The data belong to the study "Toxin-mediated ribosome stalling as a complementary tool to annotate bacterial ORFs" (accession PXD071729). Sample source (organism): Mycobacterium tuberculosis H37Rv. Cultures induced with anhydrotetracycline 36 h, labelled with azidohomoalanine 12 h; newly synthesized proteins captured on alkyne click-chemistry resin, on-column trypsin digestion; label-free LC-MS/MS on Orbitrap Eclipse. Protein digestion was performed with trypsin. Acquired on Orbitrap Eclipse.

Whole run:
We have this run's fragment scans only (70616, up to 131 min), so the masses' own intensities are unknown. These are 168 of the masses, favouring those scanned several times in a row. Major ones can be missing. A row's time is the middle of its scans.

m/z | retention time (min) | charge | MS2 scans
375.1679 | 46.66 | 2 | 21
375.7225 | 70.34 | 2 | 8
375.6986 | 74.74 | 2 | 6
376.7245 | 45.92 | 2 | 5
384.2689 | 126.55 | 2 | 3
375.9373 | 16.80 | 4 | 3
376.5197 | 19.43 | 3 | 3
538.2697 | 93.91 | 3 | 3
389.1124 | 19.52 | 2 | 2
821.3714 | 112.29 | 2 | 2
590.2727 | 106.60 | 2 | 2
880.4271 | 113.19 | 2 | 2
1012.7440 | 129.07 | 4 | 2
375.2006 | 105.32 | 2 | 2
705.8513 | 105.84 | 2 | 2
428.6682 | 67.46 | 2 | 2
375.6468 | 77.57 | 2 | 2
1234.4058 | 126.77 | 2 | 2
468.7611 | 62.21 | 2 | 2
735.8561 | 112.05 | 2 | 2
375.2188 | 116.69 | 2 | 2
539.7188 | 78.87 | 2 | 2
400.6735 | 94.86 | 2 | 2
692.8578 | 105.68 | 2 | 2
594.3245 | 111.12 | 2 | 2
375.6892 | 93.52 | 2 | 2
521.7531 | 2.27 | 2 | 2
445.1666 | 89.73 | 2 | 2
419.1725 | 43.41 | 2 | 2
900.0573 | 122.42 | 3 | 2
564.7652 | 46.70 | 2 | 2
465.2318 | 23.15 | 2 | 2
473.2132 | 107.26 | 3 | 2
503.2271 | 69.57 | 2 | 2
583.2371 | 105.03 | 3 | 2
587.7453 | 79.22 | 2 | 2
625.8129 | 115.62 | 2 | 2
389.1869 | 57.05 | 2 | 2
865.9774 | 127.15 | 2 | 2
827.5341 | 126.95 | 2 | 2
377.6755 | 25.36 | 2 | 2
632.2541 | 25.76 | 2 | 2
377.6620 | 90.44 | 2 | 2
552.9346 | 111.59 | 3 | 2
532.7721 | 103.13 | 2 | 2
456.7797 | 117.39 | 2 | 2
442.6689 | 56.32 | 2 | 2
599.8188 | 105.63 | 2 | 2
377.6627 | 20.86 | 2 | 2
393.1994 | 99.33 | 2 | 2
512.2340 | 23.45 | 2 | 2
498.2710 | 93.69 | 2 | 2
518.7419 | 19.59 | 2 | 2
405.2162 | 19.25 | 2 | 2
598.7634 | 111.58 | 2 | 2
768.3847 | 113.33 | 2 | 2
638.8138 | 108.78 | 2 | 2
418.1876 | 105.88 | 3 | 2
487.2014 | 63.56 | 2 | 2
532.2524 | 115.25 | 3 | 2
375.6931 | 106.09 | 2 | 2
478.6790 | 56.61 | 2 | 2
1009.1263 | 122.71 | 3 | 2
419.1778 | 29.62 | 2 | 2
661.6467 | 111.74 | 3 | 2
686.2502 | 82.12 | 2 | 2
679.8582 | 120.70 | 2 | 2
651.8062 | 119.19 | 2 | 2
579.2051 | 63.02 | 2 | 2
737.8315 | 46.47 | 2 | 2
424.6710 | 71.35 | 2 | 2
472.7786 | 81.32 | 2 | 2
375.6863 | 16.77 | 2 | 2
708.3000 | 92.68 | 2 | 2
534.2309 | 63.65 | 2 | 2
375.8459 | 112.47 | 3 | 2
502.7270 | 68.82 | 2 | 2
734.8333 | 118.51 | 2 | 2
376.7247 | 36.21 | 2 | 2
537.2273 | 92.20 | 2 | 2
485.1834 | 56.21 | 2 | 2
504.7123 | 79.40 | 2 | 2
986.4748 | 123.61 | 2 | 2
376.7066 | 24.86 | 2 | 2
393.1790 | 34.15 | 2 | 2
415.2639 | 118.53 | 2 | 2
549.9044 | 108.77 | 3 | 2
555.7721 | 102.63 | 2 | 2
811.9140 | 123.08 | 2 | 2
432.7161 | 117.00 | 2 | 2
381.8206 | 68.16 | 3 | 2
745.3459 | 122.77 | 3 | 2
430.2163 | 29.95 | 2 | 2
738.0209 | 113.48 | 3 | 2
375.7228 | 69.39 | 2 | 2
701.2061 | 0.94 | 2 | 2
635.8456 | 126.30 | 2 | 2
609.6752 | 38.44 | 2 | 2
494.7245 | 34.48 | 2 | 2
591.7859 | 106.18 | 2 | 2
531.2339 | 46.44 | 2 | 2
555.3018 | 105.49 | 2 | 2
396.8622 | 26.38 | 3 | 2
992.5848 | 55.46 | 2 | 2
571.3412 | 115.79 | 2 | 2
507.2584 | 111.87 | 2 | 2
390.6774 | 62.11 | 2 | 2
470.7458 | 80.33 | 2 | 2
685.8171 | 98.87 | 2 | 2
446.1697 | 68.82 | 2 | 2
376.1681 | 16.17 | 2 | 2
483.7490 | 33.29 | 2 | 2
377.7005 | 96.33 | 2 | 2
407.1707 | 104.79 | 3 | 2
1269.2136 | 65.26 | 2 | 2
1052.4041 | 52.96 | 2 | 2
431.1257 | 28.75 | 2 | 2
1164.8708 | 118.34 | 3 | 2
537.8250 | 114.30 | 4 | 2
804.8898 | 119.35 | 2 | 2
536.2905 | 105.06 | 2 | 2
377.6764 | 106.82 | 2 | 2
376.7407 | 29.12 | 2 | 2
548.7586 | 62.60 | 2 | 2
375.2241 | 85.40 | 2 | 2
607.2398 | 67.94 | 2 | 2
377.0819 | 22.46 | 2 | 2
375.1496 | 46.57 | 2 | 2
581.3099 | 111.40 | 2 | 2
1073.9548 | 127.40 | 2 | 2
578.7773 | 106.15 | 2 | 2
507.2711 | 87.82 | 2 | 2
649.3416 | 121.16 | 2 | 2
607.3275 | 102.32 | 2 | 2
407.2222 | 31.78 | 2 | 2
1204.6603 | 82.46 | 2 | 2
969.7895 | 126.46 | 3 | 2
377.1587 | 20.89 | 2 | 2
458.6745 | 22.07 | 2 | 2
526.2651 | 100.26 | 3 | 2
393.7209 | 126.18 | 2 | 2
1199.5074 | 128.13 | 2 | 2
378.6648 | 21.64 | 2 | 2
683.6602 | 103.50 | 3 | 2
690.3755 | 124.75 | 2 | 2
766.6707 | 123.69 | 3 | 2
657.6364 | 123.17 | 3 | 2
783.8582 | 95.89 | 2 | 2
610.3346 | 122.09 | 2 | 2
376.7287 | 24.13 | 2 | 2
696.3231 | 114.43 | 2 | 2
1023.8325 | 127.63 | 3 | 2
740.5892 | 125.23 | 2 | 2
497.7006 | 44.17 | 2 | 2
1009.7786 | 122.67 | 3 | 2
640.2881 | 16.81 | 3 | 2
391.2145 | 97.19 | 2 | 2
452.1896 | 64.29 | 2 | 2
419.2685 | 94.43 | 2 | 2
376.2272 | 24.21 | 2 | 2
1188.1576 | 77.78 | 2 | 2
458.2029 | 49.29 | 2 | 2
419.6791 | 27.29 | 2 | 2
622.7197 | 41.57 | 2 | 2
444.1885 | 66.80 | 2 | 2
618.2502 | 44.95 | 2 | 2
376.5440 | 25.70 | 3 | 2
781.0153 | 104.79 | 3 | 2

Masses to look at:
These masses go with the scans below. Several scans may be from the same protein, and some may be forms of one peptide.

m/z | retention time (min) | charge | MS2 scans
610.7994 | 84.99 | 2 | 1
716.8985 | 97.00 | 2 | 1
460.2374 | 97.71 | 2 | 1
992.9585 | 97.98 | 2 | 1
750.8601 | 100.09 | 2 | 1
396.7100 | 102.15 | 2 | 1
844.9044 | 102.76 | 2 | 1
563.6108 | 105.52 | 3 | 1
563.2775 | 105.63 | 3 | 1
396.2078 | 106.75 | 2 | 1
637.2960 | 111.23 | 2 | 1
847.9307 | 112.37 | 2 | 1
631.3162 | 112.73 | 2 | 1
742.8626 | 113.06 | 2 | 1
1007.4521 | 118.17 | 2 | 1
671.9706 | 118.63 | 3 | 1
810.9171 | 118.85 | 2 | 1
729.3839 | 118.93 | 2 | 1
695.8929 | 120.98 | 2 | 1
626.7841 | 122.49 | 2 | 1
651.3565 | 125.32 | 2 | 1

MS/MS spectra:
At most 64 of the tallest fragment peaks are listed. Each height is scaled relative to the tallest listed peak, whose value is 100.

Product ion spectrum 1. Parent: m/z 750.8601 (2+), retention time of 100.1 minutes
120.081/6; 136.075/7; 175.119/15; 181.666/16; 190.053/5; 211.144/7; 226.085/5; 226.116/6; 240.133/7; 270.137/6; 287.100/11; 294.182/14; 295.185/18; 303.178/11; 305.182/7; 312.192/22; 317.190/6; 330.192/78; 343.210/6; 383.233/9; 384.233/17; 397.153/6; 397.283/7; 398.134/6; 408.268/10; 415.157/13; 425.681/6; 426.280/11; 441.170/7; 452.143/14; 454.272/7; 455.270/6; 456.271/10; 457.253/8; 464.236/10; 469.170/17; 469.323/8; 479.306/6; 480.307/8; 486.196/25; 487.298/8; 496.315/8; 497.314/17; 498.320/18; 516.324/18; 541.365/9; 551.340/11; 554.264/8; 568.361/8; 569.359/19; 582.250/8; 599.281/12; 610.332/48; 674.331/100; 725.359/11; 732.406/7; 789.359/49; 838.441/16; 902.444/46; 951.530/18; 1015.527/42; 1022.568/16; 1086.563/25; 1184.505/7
Fragment assignments: {"y1 +R": 175.119, "y3 +PA": 343.210, "y6 +PM(ox)S": 674.331, "y7 +D": 789.359, "y8 +I": 902.444, "y9 +L": 1015.527, "y10 +A": 1086.563, "b3 +DGN": 287.100, "b4 +Q": 415.157, "b5 +A": 486.196, "b6 +L": 599.281, "y6-CH4SO": 610.332, "y7-CH4SO": 725.359, "y8-CH4SO": 838.441, "y9-CH4SO": 951.530, "y10-CH4SO": 1022.568, "b4-NH3": 398.134, "b5-NH3": 469.170, "b6-NH3": 582.250}
Sequence: DGNQALIDPM(ox)SPAR
Confidence in the match: 99%

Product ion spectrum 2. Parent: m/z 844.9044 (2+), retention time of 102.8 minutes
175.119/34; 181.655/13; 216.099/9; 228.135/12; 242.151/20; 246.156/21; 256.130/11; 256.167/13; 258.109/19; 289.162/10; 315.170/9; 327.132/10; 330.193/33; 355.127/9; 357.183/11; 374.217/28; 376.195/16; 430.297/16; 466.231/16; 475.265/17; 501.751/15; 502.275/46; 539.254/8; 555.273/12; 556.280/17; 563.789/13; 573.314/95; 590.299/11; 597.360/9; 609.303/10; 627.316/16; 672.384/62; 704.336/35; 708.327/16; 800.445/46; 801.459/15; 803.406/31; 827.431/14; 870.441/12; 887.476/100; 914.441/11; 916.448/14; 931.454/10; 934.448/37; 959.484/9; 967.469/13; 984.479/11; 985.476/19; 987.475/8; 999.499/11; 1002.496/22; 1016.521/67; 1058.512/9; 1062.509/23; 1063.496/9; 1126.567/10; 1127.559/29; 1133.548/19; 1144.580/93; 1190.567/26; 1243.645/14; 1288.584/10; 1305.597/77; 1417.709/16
Fragment assignments: {"y1 +R": 175.119, "y3 +GG": 289.162, "y4 +S": 376.195, "y5 +V": 475.265, "y6 +D": 590.299, "y7 +N": 704.336, "y8 +V": 803.406, "y9 +M": 934.448, "y10 +Q": 1062.509, "y11 +A": 1133.548, "y12 +G": 1190.567, "y13 +N(deam)": 1305.597, "b3 +AAL": 256.167, "b6 +QN(deam)G": 556.280, "b7 +A": 627.316, "b10 +QMV": 985.476, "y9-H2O": 916.448, "y13-NH3": 1288.584, "y14-H2O^2": 708.327, "b6-NH3": 539.254, "b7-H2O": 609.303, "b10-H2O": 967.469}
Sequence: AALQN(deam)GAQMVNDVSGGR
Confidence in the match: 99%

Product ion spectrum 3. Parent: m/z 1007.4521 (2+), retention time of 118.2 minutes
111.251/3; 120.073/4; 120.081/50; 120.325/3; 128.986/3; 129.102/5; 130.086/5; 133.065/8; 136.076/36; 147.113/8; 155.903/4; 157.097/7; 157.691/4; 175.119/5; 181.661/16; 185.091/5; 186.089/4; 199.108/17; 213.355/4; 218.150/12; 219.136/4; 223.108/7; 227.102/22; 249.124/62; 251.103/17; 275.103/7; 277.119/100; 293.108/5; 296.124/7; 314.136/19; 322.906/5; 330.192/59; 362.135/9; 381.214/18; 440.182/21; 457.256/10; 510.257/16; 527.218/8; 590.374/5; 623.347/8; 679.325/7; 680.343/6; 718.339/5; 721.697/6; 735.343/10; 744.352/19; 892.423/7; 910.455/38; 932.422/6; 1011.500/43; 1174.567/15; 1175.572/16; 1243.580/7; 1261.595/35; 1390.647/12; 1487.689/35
Fragment assignments: {"y1 +K": 147.113, "y2 +A": 218.150, "y3 +Y": 381.214, "y4 +E": 510.257, "y5 +L": 623.347, "y8 +GTE": 910.455, "y9 +T": 1011.500, "y10 +Y": 1174.567, "y11 +S": 1261.595, "y12 +E": 1390.647, "y13 +P": 1487.689, "y13^2": 744.352, "b2 +FE": 277.119, "b3 +Y": 440.182, "b4 +S": 527.218, "y1-H2O": 129.102, "y1-NH3": 130.086, "y11-H2O": 1243.580, "a2": 249.124, "SP-CO internal": 157.097, "SP internal": 185.091, "PE-CO internal": 199.108, "YS-CO internal": 223.108, "PE internal": 227.102, "YS internal": 251.103, "SPE-H2O internal": 296.124, "SPE internal": 314.136, "Imm-F": 120.081, "Imm-Y": 136.076, "y10 M+1": 1175.572}
Sequence: FEYSPESYTGTELEYAK
Confidence in the match: 99%

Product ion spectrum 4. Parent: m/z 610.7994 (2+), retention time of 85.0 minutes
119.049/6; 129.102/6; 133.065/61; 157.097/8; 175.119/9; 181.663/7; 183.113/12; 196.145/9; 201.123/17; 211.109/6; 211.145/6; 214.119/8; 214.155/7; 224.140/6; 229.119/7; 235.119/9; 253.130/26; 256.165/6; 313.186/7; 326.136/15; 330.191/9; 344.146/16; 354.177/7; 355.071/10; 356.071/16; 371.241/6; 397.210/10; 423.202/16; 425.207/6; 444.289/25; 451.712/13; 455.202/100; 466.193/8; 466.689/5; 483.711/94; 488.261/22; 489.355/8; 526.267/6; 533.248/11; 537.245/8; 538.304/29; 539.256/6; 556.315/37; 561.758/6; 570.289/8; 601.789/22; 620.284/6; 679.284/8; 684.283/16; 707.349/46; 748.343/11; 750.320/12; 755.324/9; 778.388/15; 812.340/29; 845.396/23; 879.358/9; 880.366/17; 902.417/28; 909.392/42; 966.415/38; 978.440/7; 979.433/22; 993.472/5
Fragment assignments: {"y2 +PH": 253.130, "y6": 539.256, "y8 +PA": 707.349, "y8^2": 354.177, "y9 +A": 778.388, "b2 +EV": 229.119, "b3 +D": 344.146, "y2-H2O": 235.119, "b2-H2O": 211.109, "b3-H2O": 326.136, "b4-H2O": 425.207, "a2": 201.123, "precursor-H2O^2": 601.789}
Sequence: EVDVAPAASGAPH
Confidence in the match: 99%

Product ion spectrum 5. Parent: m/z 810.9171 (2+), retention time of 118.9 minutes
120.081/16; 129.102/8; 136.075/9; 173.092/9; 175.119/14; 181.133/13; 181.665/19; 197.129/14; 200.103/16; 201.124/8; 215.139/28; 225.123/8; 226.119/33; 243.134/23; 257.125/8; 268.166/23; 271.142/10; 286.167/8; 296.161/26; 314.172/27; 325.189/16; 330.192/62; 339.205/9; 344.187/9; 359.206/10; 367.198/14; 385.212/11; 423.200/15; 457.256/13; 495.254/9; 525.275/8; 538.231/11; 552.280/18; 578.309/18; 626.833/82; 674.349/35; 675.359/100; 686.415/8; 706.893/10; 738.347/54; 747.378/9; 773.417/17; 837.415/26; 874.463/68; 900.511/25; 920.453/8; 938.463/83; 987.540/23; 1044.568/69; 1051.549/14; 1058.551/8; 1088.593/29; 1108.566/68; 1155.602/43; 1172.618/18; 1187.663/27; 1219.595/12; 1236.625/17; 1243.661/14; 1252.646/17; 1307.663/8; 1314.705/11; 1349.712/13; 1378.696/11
Fragment assignments: {"y1 +R": 175.119, "y3 +TM(ox)": 423.200, "y4 +D": 538.231, "y6 +SI": 738.347, "y7 +V": 837.415, "y8 +T": 938.463, "y9 +I": 1051.549, "y10 +G": 1108.566, "y11 +Q": 1236.625, "y12 +A": 1307.663, "y13 +A": 1378.696, "b2 +EL": 243.134, "b3 +A": 314.172, "b4 +A": 385.212, "y3-CH4SO": 359.206, "y6-CH4SO": 674.349, "y7-CH4SO": 773.417, "y8-CH4SO": 874.463, "y8-H2O": 920.453, "y10-CH4SO": 1044.568, "y11-NH3": 1219.595, "y12-CH4SO": 1243.661, "y13-CH4SO": 1314.705, "b2-H2O": 225.123, "b3-H2O": 296.161, "b4-H2O": 367.198, "b5-H2O": 495.254, "b6-H2O": 552.280, "a2": 215.139, "AQG internal": 257.125, "AAQ internal": 271.142}
Sequence: ELAAQGITVSIDTM(ox)R
Confidence in the match: 99%

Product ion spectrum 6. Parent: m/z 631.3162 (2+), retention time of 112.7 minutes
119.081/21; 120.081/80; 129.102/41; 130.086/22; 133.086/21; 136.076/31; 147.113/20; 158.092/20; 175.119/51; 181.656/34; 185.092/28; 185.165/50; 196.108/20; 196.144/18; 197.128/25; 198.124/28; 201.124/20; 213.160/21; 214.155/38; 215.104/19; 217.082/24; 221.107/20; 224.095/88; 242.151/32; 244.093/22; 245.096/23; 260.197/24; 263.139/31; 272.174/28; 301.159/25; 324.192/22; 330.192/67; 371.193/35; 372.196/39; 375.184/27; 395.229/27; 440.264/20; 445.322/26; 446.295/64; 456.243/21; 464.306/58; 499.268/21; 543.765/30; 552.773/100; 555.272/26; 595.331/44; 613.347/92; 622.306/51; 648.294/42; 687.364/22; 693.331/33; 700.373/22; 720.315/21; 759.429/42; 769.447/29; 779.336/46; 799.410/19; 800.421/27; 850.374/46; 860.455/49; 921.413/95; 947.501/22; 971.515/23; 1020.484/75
Fragment assignments: {"y1 +R": 175.119, "y6": 648.294, "y7 +M": 779.336, "y8 +A": 850.374, "y9 +A": 921.413, "y10 +V": 1020.484, "b2 +QL": 242.151, "y1-NH3": 158.092, "b3-NH3": 324.192, "b4-NH3": 395.229, "a2": 214.155, "precursor-H2O^2": 622.306, "GAD internal": 244.093}
Sequence: QLVAAMGADTER
Confidence in the match: 99%

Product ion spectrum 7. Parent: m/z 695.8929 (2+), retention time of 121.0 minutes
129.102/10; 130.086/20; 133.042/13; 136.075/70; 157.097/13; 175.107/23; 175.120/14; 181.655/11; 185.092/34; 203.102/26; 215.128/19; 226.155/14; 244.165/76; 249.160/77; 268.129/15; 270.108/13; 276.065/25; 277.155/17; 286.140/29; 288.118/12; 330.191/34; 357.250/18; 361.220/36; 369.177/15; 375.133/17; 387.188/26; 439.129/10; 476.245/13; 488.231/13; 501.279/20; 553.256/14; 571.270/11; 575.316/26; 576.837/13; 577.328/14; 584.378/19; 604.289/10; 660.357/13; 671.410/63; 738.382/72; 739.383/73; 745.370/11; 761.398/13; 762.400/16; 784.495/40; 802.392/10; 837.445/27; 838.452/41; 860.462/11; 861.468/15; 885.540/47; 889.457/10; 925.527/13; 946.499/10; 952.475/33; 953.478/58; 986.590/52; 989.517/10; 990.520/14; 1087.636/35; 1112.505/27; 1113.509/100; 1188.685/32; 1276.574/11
Fragment assignments: {"y2 +PK": 244.165, "y3 +L": 357.250, "y6 +GGI": 584.378, "y7 +S": 671.410, "y8 +I": 784.495, "y9 +T": 885.540, "y10 +T": 986.590, "y11 +T": 1087.636, "y12 +T": 1188.685, "b2 +TT": 203.102, "y1-H2O": 129.102, "y1-NH3": 130.086, "y2-H2O": 226.155, "b2-H2O": 185.092, "b3-H2O": 286.140, "b4-H2O": 387.188, "b5-H2O": 488.231, "a2": 175.107}
Sequence: TTTTTTISGGILPK
Confidence in the match: 99%
Further peaks fit a co-eluting peptide: LYC(cam)DVYVDSVR/2 at m/z 694.83, with y1 175.120, b2 277.155, y3 361.220, y4 476.245, y5 575.316, y6 738.382, y7 837.445, y8 952.475, y9 1112.505

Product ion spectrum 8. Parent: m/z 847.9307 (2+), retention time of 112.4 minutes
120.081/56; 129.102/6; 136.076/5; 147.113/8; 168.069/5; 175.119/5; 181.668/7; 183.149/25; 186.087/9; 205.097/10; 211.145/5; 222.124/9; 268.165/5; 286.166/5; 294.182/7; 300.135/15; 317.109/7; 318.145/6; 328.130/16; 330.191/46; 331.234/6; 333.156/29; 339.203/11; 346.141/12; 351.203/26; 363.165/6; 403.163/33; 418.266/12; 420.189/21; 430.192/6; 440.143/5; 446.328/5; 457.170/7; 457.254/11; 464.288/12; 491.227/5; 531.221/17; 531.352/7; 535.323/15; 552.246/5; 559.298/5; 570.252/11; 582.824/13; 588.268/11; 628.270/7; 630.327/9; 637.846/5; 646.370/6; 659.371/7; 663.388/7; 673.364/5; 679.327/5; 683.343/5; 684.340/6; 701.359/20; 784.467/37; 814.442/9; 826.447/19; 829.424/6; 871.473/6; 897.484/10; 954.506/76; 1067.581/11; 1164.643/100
Fragment assignments: {"y1 +K": 147.113, "y2 +F": 294.182, "y3 +G": 351.203, "y4 +I": 464.288, "y5 +A": 535.323, "y6 +Q": 663.388, "y7 +Y": 826.447, "y8 +A": 897.484, "y9 +G": 954.506, "y10 +I": 1067.581, "y11 +P": 1164.643, "y11^2": 582.824, "b3 +(pyro)-QSF": 346.141, "b4 +G": 403.163, "b5 +Q": 531.221, "b6 +P": 628.270, "y1-H2O": 129.102, "b3-H2O": 328.130, "a3": 318.145, "PI-CO internal": 183.149, "GQ internal": 186.087, "FG internal": 205.097, "PI internal": 211.145, "PIG internal": 268.165, "FGQ internal": 333.156, "QPI internal": 339.203, "AYQ internal": 363.165, "SFGQ internal": 420.189, "PIGAYQ internal": 630.327, "Imm-F": 120.081, "Imm-Y": 136.076}
Sequence: (pyro)-QSFGQPIGAYQAIGFK
Confidence in the match: 99%

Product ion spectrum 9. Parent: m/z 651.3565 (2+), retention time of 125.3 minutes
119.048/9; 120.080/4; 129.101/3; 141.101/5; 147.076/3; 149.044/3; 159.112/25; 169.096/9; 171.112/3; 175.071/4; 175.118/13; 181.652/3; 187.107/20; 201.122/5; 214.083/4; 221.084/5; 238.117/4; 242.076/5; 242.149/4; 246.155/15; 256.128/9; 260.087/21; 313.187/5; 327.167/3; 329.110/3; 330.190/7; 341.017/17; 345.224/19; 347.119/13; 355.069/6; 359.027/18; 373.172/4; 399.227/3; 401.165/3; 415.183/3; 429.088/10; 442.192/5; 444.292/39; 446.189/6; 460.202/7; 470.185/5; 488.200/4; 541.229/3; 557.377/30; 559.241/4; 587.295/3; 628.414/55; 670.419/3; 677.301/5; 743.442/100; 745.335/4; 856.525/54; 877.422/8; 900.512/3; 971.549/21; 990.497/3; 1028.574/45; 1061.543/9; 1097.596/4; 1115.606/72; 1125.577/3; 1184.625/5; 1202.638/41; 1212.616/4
Fragment assignments: {"y1 +R": 175.118, "y2 +A": 246.155, "y3 +V": 345.224, "y4 +V": 444.292, "y5 +I": 557.377, "y6 +A": 628.414, "y7 +D": 743.442, "y8 +L": 856.525, "y9 +D": 971.549, "y10 +G": 1028.574, "y11 +S": 1115.606, "y12 +S": 1202.638, "b2 +VS": 187.107, "b5 +SGD": 446.189, "b8 +LDA": 745.335, "y11-H2O": 1097.596, "y12-H2O": 1184.625, "b2-H2O": 169.096, "b3-H2O": 256.128, "a2": 159.112, "SS-CO internal": 147.076, "VA internal": 171.112, "SS internal": 175.071, "SGD-H2O internal": 242.076, "SGD internal": 260.087, "SSGD internal": 347.119, "SGDL internal": 373.172, "DAIV internal": 399.227, "GDLD internal": 401.165, "DLDA internal": 415.183}
Sequence: VSSGDLDAIVVAR
Confidence in the match: 99%

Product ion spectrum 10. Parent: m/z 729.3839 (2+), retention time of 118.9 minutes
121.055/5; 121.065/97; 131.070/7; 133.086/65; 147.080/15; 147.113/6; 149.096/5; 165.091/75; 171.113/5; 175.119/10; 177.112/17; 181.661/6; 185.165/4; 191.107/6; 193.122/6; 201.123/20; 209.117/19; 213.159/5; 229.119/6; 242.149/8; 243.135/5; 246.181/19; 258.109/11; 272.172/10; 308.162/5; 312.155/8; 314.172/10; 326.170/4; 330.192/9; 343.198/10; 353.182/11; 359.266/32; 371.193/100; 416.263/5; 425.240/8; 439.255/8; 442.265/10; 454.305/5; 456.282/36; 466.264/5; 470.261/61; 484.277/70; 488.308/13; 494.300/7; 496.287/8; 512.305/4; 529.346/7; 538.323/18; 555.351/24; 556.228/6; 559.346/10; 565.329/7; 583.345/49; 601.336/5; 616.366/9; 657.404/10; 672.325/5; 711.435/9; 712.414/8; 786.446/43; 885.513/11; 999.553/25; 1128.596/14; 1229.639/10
Fragment assignments: {"y1 +R": 175.119, "y3 +QI": 416.263, "y4 +L": 529.346, "y5 +Q": 657.404, "y6 +E": 786.446, "y7 +V": 885.513, "y8 +N": 999.553, "y9 +E": 1128.596, "y10 +T": 1229.639, "b2 +DL": 229.119, "b6": 672.325, "b3-H2O": 312.155, "b5-NH3": 556.228, "a2": 201.123}
Sequence: DLTENVEQLQIR
Confidence in the match: 99%

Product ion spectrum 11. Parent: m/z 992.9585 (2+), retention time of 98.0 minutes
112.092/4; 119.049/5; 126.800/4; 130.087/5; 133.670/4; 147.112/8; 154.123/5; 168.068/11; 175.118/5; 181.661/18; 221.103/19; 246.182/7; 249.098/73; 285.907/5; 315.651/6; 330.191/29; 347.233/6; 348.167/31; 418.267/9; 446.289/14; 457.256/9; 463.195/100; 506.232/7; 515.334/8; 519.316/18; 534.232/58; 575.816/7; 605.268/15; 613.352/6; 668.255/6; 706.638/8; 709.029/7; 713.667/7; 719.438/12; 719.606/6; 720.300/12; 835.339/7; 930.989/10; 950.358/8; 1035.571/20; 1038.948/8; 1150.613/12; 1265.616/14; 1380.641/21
Fragment assignments: {"y1 +K": 147.112, "y2 +V": 246.182, "y3 +T": 347.233, "y4 +A": 418.267, "y5 +T": 519.316, "y7 +SI": 719.438, "y11": 1035.571, "y13 +DD": 1265.616, "y14 +D": 1380.641, "b2 +(pyro)-QH": 249.098, "b3 +V": 348.167, "b4 +D": 463.195, "b5 +A": 534.232, "b6 +A": 605.268, "b7 +D": 720.300, "b9 +DD": 950.358, "y1-NH3": 130.087, "b14-H2O^2": 668.255, "a2": 221.103}
Sequence: (pyro)-QHVDAADDDGGTTSITATVK
Confidence in the match: 99%

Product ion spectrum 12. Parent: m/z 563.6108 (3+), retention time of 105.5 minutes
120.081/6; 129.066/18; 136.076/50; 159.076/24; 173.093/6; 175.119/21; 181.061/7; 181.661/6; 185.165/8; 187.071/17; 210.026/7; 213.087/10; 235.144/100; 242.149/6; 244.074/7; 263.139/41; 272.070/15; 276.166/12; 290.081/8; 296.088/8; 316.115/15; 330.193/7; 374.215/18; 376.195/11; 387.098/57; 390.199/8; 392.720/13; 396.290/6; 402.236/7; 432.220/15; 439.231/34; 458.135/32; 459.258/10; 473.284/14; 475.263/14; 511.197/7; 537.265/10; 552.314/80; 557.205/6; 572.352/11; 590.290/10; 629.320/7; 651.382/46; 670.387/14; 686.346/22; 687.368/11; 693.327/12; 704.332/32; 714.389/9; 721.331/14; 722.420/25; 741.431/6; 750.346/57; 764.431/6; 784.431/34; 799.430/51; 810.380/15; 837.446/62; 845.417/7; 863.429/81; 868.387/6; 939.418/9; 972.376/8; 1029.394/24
Fragment assignments: {"y1 +R": 175.119, "y4 +GAA": 374.215, "y5 +V": 473.284, "y6 +V": 572.352, "y8 +PD": 784.431, "y8^2": 392.720}
Sequence: DSTSVDAEVPDVVGAAR isolated at M+1
Confidence in the match: 90%

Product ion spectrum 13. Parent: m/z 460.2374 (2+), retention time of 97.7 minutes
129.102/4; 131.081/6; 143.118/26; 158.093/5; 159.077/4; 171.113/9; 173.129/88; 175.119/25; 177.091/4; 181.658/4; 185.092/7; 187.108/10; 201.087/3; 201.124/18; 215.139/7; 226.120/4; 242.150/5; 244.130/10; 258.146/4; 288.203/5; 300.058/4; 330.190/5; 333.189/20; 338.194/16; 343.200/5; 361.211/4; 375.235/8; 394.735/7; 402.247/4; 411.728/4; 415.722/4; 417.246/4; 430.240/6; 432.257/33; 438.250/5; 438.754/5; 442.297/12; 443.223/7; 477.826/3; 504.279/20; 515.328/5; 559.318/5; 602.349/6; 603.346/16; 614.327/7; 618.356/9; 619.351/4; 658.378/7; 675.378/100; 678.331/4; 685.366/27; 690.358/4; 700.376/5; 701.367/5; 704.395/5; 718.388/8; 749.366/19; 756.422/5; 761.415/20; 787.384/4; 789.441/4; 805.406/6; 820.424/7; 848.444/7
Fragment assignments: {"y1 +R": 175.119, "y5": 678.331, "y6 +A": 749.366, "y7 +V": 848.444, "b2 +AV": 171.113, "b3 +A": 242.150, "y1-NH3": 158.093, "y5-CH4SO": 614.327, "y6-CH4SO": 685.366, "a2": 143.118}
Sequence: AVANELM(ox)R
Confidence in the match: 90%
Further peaks fit a co-eluting peptide: ASGTVESLR/2 at m/z 460.25, with b2 159.077, y2 288.203, y3 375.235, y4 504.279, y5 603.346, y6 704.395, y7 761.415

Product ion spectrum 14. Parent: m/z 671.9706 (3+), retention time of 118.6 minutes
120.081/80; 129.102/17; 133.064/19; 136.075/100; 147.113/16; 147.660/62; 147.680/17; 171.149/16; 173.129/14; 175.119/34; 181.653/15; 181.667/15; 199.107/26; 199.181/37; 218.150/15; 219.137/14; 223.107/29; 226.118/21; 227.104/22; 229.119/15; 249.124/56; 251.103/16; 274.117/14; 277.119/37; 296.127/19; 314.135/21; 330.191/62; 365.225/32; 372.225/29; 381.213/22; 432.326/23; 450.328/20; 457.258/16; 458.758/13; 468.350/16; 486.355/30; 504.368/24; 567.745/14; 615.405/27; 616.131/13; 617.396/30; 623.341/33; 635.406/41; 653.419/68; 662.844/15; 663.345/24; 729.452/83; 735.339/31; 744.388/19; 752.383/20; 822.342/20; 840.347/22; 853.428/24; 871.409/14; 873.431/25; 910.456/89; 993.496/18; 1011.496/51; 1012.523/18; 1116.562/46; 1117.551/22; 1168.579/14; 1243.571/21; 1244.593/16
The same neutral mass as scan 3, in a different charge state and at about the same time. Shared peaks include that scan's b2, y1, y2, y3, y5, y8 and y9.
Fragment assignments: {"y1 +K": 147.113, "y2 +A": 218.150, "y3 +Y": 381.213, "y5 +LE": 623.341, "y6 +E": 752.383, "y7 +T": 853.428, "y8 +G": 910.456, "y9 +T": 1011.496, "b2 +FE": 277.119, "b7": 840.347, "y1-H2O": 129.102, "y9-H2O": 993.496, "y13-H2O^2": 735.339, "a2": 249.124, "SPE internal": 314.135, "Imm-F": 120.081, "Imm-Y": 136.075}
Sequence: FEYSPESYTGTELEYAK
Confidence in the match: 99%

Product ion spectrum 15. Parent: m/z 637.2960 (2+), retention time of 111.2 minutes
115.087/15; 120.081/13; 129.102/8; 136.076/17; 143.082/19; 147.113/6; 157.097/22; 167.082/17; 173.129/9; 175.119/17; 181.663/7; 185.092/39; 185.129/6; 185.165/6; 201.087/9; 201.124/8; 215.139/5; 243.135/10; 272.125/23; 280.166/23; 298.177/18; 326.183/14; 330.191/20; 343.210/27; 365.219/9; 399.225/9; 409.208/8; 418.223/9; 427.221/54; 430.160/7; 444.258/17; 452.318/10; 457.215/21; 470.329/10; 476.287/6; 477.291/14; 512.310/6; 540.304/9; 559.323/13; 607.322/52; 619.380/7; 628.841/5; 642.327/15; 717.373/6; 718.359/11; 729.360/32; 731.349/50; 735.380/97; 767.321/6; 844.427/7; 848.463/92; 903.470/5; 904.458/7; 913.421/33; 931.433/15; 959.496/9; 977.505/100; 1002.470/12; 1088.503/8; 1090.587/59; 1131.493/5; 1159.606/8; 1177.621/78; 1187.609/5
Fragment assignments: {"y1 +R": 175.119, "y3 +WG": 418.223, "y6 +PTD": 731.349, "y7 +I": 844.427, "y9 +DE": 1088.503, "b4": 430.160}
Sequence: GQDEIPTDWGR
Confidence in the match: 90%

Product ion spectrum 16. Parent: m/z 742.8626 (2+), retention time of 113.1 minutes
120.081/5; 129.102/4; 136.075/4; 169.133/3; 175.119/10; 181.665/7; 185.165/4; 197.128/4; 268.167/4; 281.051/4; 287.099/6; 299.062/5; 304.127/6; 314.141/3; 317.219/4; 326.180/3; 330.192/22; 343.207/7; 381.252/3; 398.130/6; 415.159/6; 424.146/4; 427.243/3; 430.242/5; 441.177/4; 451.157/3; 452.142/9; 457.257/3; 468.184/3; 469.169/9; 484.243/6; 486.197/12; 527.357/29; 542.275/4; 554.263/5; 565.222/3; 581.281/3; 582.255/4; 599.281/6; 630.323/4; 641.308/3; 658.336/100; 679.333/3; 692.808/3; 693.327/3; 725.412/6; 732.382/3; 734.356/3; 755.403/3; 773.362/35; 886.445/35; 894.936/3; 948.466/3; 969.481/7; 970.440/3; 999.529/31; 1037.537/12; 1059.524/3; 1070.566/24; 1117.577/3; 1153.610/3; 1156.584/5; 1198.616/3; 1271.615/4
Compared with scan 1, the neutral mass is about 15.99 Da lighter. Recurring here: scan 1's b3, b4, b5, b6, y1 and y3. Moved by the same mass: scan 1's y6 to 658.336, y7 to 773.362, y8 to 886.445, y9 to 999.529, y10 to 1070.566.
Fragment assignments: {"y1 +R": 175.119, "y3 +PA": 343.207, "y4 +S": 430.242, "y6 +PM": 658.336, "y7 +D": 773.362, "y8 +I": 886.445, "y9 +L": 999.529, "y10 +A": 1070.566, "y11 +Q": 1198.616, "b3 +DGN": 287.099, "b4 +Q": 415.159, "b5 +A": 486.197, "b6 +L": 599.281, "y3-NH3": 326.180, "y6-NH3": 641.308, "b4-NH3": 398.130, "b5-H2O": 468.184, "b5-NH3": 469.169, "b6-NH3": 582.255, "precursor-NH3^2": 734.356}
Sequence: DGNQALIDPMSPAR
Confidence in the match: 99%

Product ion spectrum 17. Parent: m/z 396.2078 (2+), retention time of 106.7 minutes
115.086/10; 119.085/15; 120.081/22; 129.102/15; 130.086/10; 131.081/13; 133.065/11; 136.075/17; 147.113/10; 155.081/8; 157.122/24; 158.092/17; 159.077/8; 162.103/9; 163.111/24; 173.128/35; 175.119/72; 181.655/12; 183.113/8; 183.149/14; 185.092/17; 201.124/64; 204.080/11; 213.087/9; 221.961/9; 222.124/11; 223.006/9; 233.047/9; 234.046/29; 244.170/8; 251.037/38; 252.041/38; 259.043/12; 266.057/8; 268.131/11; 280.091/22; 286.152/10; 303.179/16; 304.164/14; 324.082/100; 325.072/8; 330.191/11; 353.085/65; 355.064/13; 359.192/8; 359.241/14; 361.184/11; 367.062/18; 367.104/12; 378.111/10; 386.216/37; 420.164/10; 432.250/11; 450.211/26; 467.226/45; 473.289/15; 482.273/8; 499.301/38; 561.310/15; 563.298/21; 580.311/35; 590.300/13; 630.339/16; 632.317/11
Fragment assignments: {"y1 +R": 175.119, "y3 +AG": 303.179, "y4 +M(ox)": 450.211, "y5 +I": 563.298, "y1-NH3": 158.092, "y3-NH3": 286.152, "y4-CH4SO": 386.216, "y5-CH4SO": 499.301, "a2": 201.124}
Sequence: DLIM(ox)AGR
Confidence in the match: 95%

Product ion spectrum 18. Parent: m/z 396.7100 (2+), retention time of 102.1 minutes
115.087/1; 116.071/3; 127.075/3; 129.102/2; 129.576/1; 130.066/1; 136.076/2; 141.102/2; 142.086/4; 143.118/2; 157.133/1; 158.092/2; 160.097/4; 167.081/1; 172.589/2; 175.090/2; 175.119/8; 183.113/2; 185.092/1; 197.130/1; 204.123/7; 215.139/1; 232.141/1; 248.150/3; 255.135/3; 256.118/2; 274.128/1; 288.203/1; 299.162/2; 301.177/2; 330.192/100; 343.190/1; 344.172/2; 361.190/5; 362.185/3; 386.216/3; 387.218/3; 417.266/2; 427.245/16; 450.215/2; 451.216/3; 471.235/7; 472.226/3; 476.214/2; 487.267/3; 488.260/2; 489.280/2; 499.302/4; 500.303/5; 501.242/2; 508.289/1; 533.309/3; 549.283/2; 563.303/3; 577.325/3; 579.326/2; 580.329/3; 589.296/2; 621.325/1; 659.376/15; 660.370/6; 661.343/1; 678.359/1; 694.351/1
Fragment assignments: {"y1 +R": 175.119, "y2 +G": 232.141, "y4 +M(ox)A": 450.215, "y5 +I": 563.303, "y1-NH3": 158.092, "y4-CH4SO": 386.216, "y5-CH4SO": 499.302, "b4-H2O": 471.235, "y5-CH4SO M+1": 500.303}
Sequence: DLIM(ox)AGR isolated at M+1
Confidence in the match: 60%

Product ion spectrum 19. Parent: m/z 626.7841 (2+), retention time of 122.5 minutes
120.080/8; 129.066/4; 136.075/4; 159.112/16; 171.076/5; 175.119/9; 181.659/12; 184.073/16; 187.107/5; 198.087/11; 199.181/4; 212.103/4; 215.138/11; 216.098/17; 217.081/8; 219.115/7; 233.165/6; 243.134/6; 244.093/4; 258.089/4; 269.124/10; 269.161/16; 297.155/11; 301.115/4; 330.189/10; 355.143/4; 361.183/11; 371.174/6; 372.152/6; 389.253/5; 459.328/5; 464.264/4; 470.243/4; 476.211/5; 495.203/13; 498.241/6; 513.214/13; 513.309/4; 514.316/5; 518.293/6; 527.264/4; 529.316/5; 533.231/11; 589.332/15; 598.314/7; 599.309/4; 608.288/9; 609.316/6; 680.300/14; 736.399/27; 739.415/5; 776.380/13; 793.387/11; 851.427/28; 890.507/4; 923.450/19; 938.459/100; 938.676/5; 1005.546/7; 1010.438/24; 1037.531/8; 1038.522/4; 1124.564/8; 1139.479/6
Fragment assignments: {"y1 +R": 175.119, "y3 +GE": 361.183, "y4 +N(deam)": 476.211, "y5 +G": 533.231, "y6 +F": 680.300, "y7 +L": 793.387, "y9 +GC(cam)": 1010.438, "y10 +E": 1139.479, "b2 +IE": 243.134, "a2": 215.138, "Imm-F": 120.080}
Sequence: IEGC(cam)LFGN(deam)GER
Confidence in the match: 99%

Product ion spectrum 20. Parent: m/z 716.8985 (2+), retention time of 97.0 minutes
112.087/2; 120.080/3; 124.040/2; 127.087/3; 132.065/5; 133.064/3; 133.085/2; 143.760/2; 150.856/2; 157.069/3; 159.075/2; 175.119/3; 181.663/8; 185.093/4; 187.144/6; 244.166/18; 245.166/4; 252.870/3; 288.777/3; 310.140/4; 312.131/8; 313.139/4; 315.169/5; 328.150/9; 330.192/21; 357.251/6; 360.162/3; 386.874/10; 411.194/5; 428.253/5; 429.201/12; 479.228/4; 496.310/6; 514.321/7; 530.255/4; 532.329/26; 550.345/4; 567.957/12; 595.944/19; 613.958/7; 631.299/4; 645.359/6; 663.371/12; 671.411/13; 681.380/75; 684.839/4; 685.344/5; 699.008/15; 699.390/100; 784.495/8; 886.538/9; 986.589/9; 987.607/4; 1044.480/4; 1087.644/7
Against scan 7, the neutral mass is about 42.01 Da heavier. The peaks in common include scan 7's y2, y3, y7, y8, y10 and y11.
Fragment assignments: {"y2 +PK": 244.166, "y3 +L": 357.251, "y7": 671.411, "y8 +I": 784.495, "y10 +TT": 986.589, "y11 +T": 1087.644, "b3-H2O": 328.150, "b4-H2O": 429.201, "b6-H2O": 631.299}
Sequence: (ac)-TTTTTTISGGILPK
Confidence in the match: 99%

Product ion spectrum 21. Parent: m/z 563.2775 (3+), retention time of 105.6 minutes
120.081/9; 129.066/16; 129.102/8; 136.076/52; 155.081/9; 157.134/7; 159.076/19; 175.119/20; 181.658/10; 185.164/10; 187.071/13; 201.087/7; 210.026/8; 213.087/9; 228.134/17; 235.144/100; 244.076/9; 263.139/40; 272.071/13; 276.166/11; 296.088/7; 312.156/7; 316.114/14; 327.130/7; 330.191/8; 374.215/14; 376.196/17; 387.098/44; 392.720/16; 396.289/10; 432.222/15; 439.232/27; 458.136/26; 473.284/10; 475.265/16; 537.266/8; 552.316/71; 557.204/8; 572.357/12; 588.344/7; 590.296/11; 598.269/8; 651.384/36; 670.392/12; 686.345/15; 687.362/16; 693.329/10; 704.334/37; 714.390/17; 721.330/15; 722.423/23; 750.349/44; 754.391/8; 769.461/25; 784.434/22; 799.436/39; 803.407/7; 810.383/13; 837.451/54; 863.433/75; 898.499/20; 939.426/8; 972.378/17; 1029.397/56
Against scan 2, the neutral mass is about 0.98 Da lighter. Shared peaks include that scan's y1, y4, y5, y6, y7 and y8.
Fragment assignments: {"y1 +R": 175.119, "y4 +SGG": 376.196, "y5 +V": 475.265, "y6 +D": 590.296, "y7 +N": 704.334, "y8 +V": 803.407, "b8": 754.391}
Sequence: AALQNGAQMVNDVSGGR
Confidence in the match: 90%
Further peaks fit a co-eluting peptide: EC(cam)DAVLYTR/2 at m/z 563.76, with y2 276.166, y3 439.232, y4 552.316, y5 651.384, y6 722.423, y7 837.451

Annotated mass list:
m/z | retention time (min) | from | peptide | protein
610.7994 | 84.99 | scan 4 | EVDVAPAASGAPH | bfrB
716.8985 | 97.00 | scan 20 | (ac)-TTTTTTISGGILPK | fadE19
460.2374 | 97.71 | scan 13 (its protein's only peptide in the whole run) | AVANELM(ox)R | Conserved protein (O06409) (rests on one peptide)
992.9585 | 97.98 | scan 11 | (pyro)-QHVDAADDDGGTTSITATVK | leuA
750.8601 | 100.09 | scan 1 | DGNQALIDPM(ox)SPAR | leuA
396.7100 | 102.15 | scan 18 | DLIM(ox)AGR isolated at M+1 (uncertain) | purB, if the peptide is right
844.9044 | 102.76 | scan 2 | AALQN(deam)GAQMVNDVSGGR | folP1
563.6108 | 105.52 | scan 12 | DSTSVDAEVPDVVGAAR isolated at M+1 | gatA
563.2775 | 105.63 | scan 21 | AALQNGAQMVNDVSGGR | folP1
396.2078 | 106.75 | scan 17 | DLIM(ox)AGR | purB
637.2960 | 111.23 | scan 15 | GQDEIPTDWGR | ribF
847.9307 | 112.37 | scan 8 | (pyro)-QSFGQPIGAYQAIGFK | fadE19
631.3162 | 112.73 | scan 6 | QLVAAMGADTER | ribF
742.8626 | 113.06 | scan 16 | DGNQALIDPMSPAR | leuA
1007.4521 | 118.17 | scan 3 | FEYSPESYTGTELEYAK | leuA
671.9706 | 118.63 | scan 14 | FEYSPESYTGTELEYAK | leuA
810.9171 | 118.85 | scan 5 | ELAAQGITVSIDTM(ox)R | folP1
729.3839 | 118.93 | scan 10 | DLTENVEQLQIR | purB
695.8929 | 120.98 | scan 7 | TTTTTTISGGILPK | fadE19
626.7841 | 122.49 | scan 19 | IEGC(cam)LFGN(deam)GER | leuA
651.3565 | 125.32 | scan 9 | VSSGDLDAIVVAR | hemC

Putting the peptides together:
- Scans 1, 3, 11, 14, 16 and 19: 4 peptides of 2-isopropylmalate synthase (leuA, P9WQB3). These scans cover residues 81-94, 213-229, 308-318 and 500-519 of its 644 residues.
- Scans 2, 5 and 21: 2 peptides of Dihydropteroate synthase (folP1, P9WND1). These scans cover residues 75-89 and 95-111 of its 280 residues.
- Scans 6 and 15: 2 peptides of Riboflavin biosynthesis protein (ribF, I6X5C9). These scans cover residues 13-23 and 312-323 of its 331 residues.
- Scans 7, 8 and 20: 2 peptides of Possible acyl-CoA dehydrogenase FadE19 (MMGC) (fadE19, I6Y0W5). These scans cover residues 2-15 and 283-298 of its 394 residues.
- Scans 10 and 17: 2 peptides of Adenylosuccinate lyase (purB, I6XWA1). These scans cover residues 102-113 and 139-145 of its 472 residues. Scan 18 may belong here too.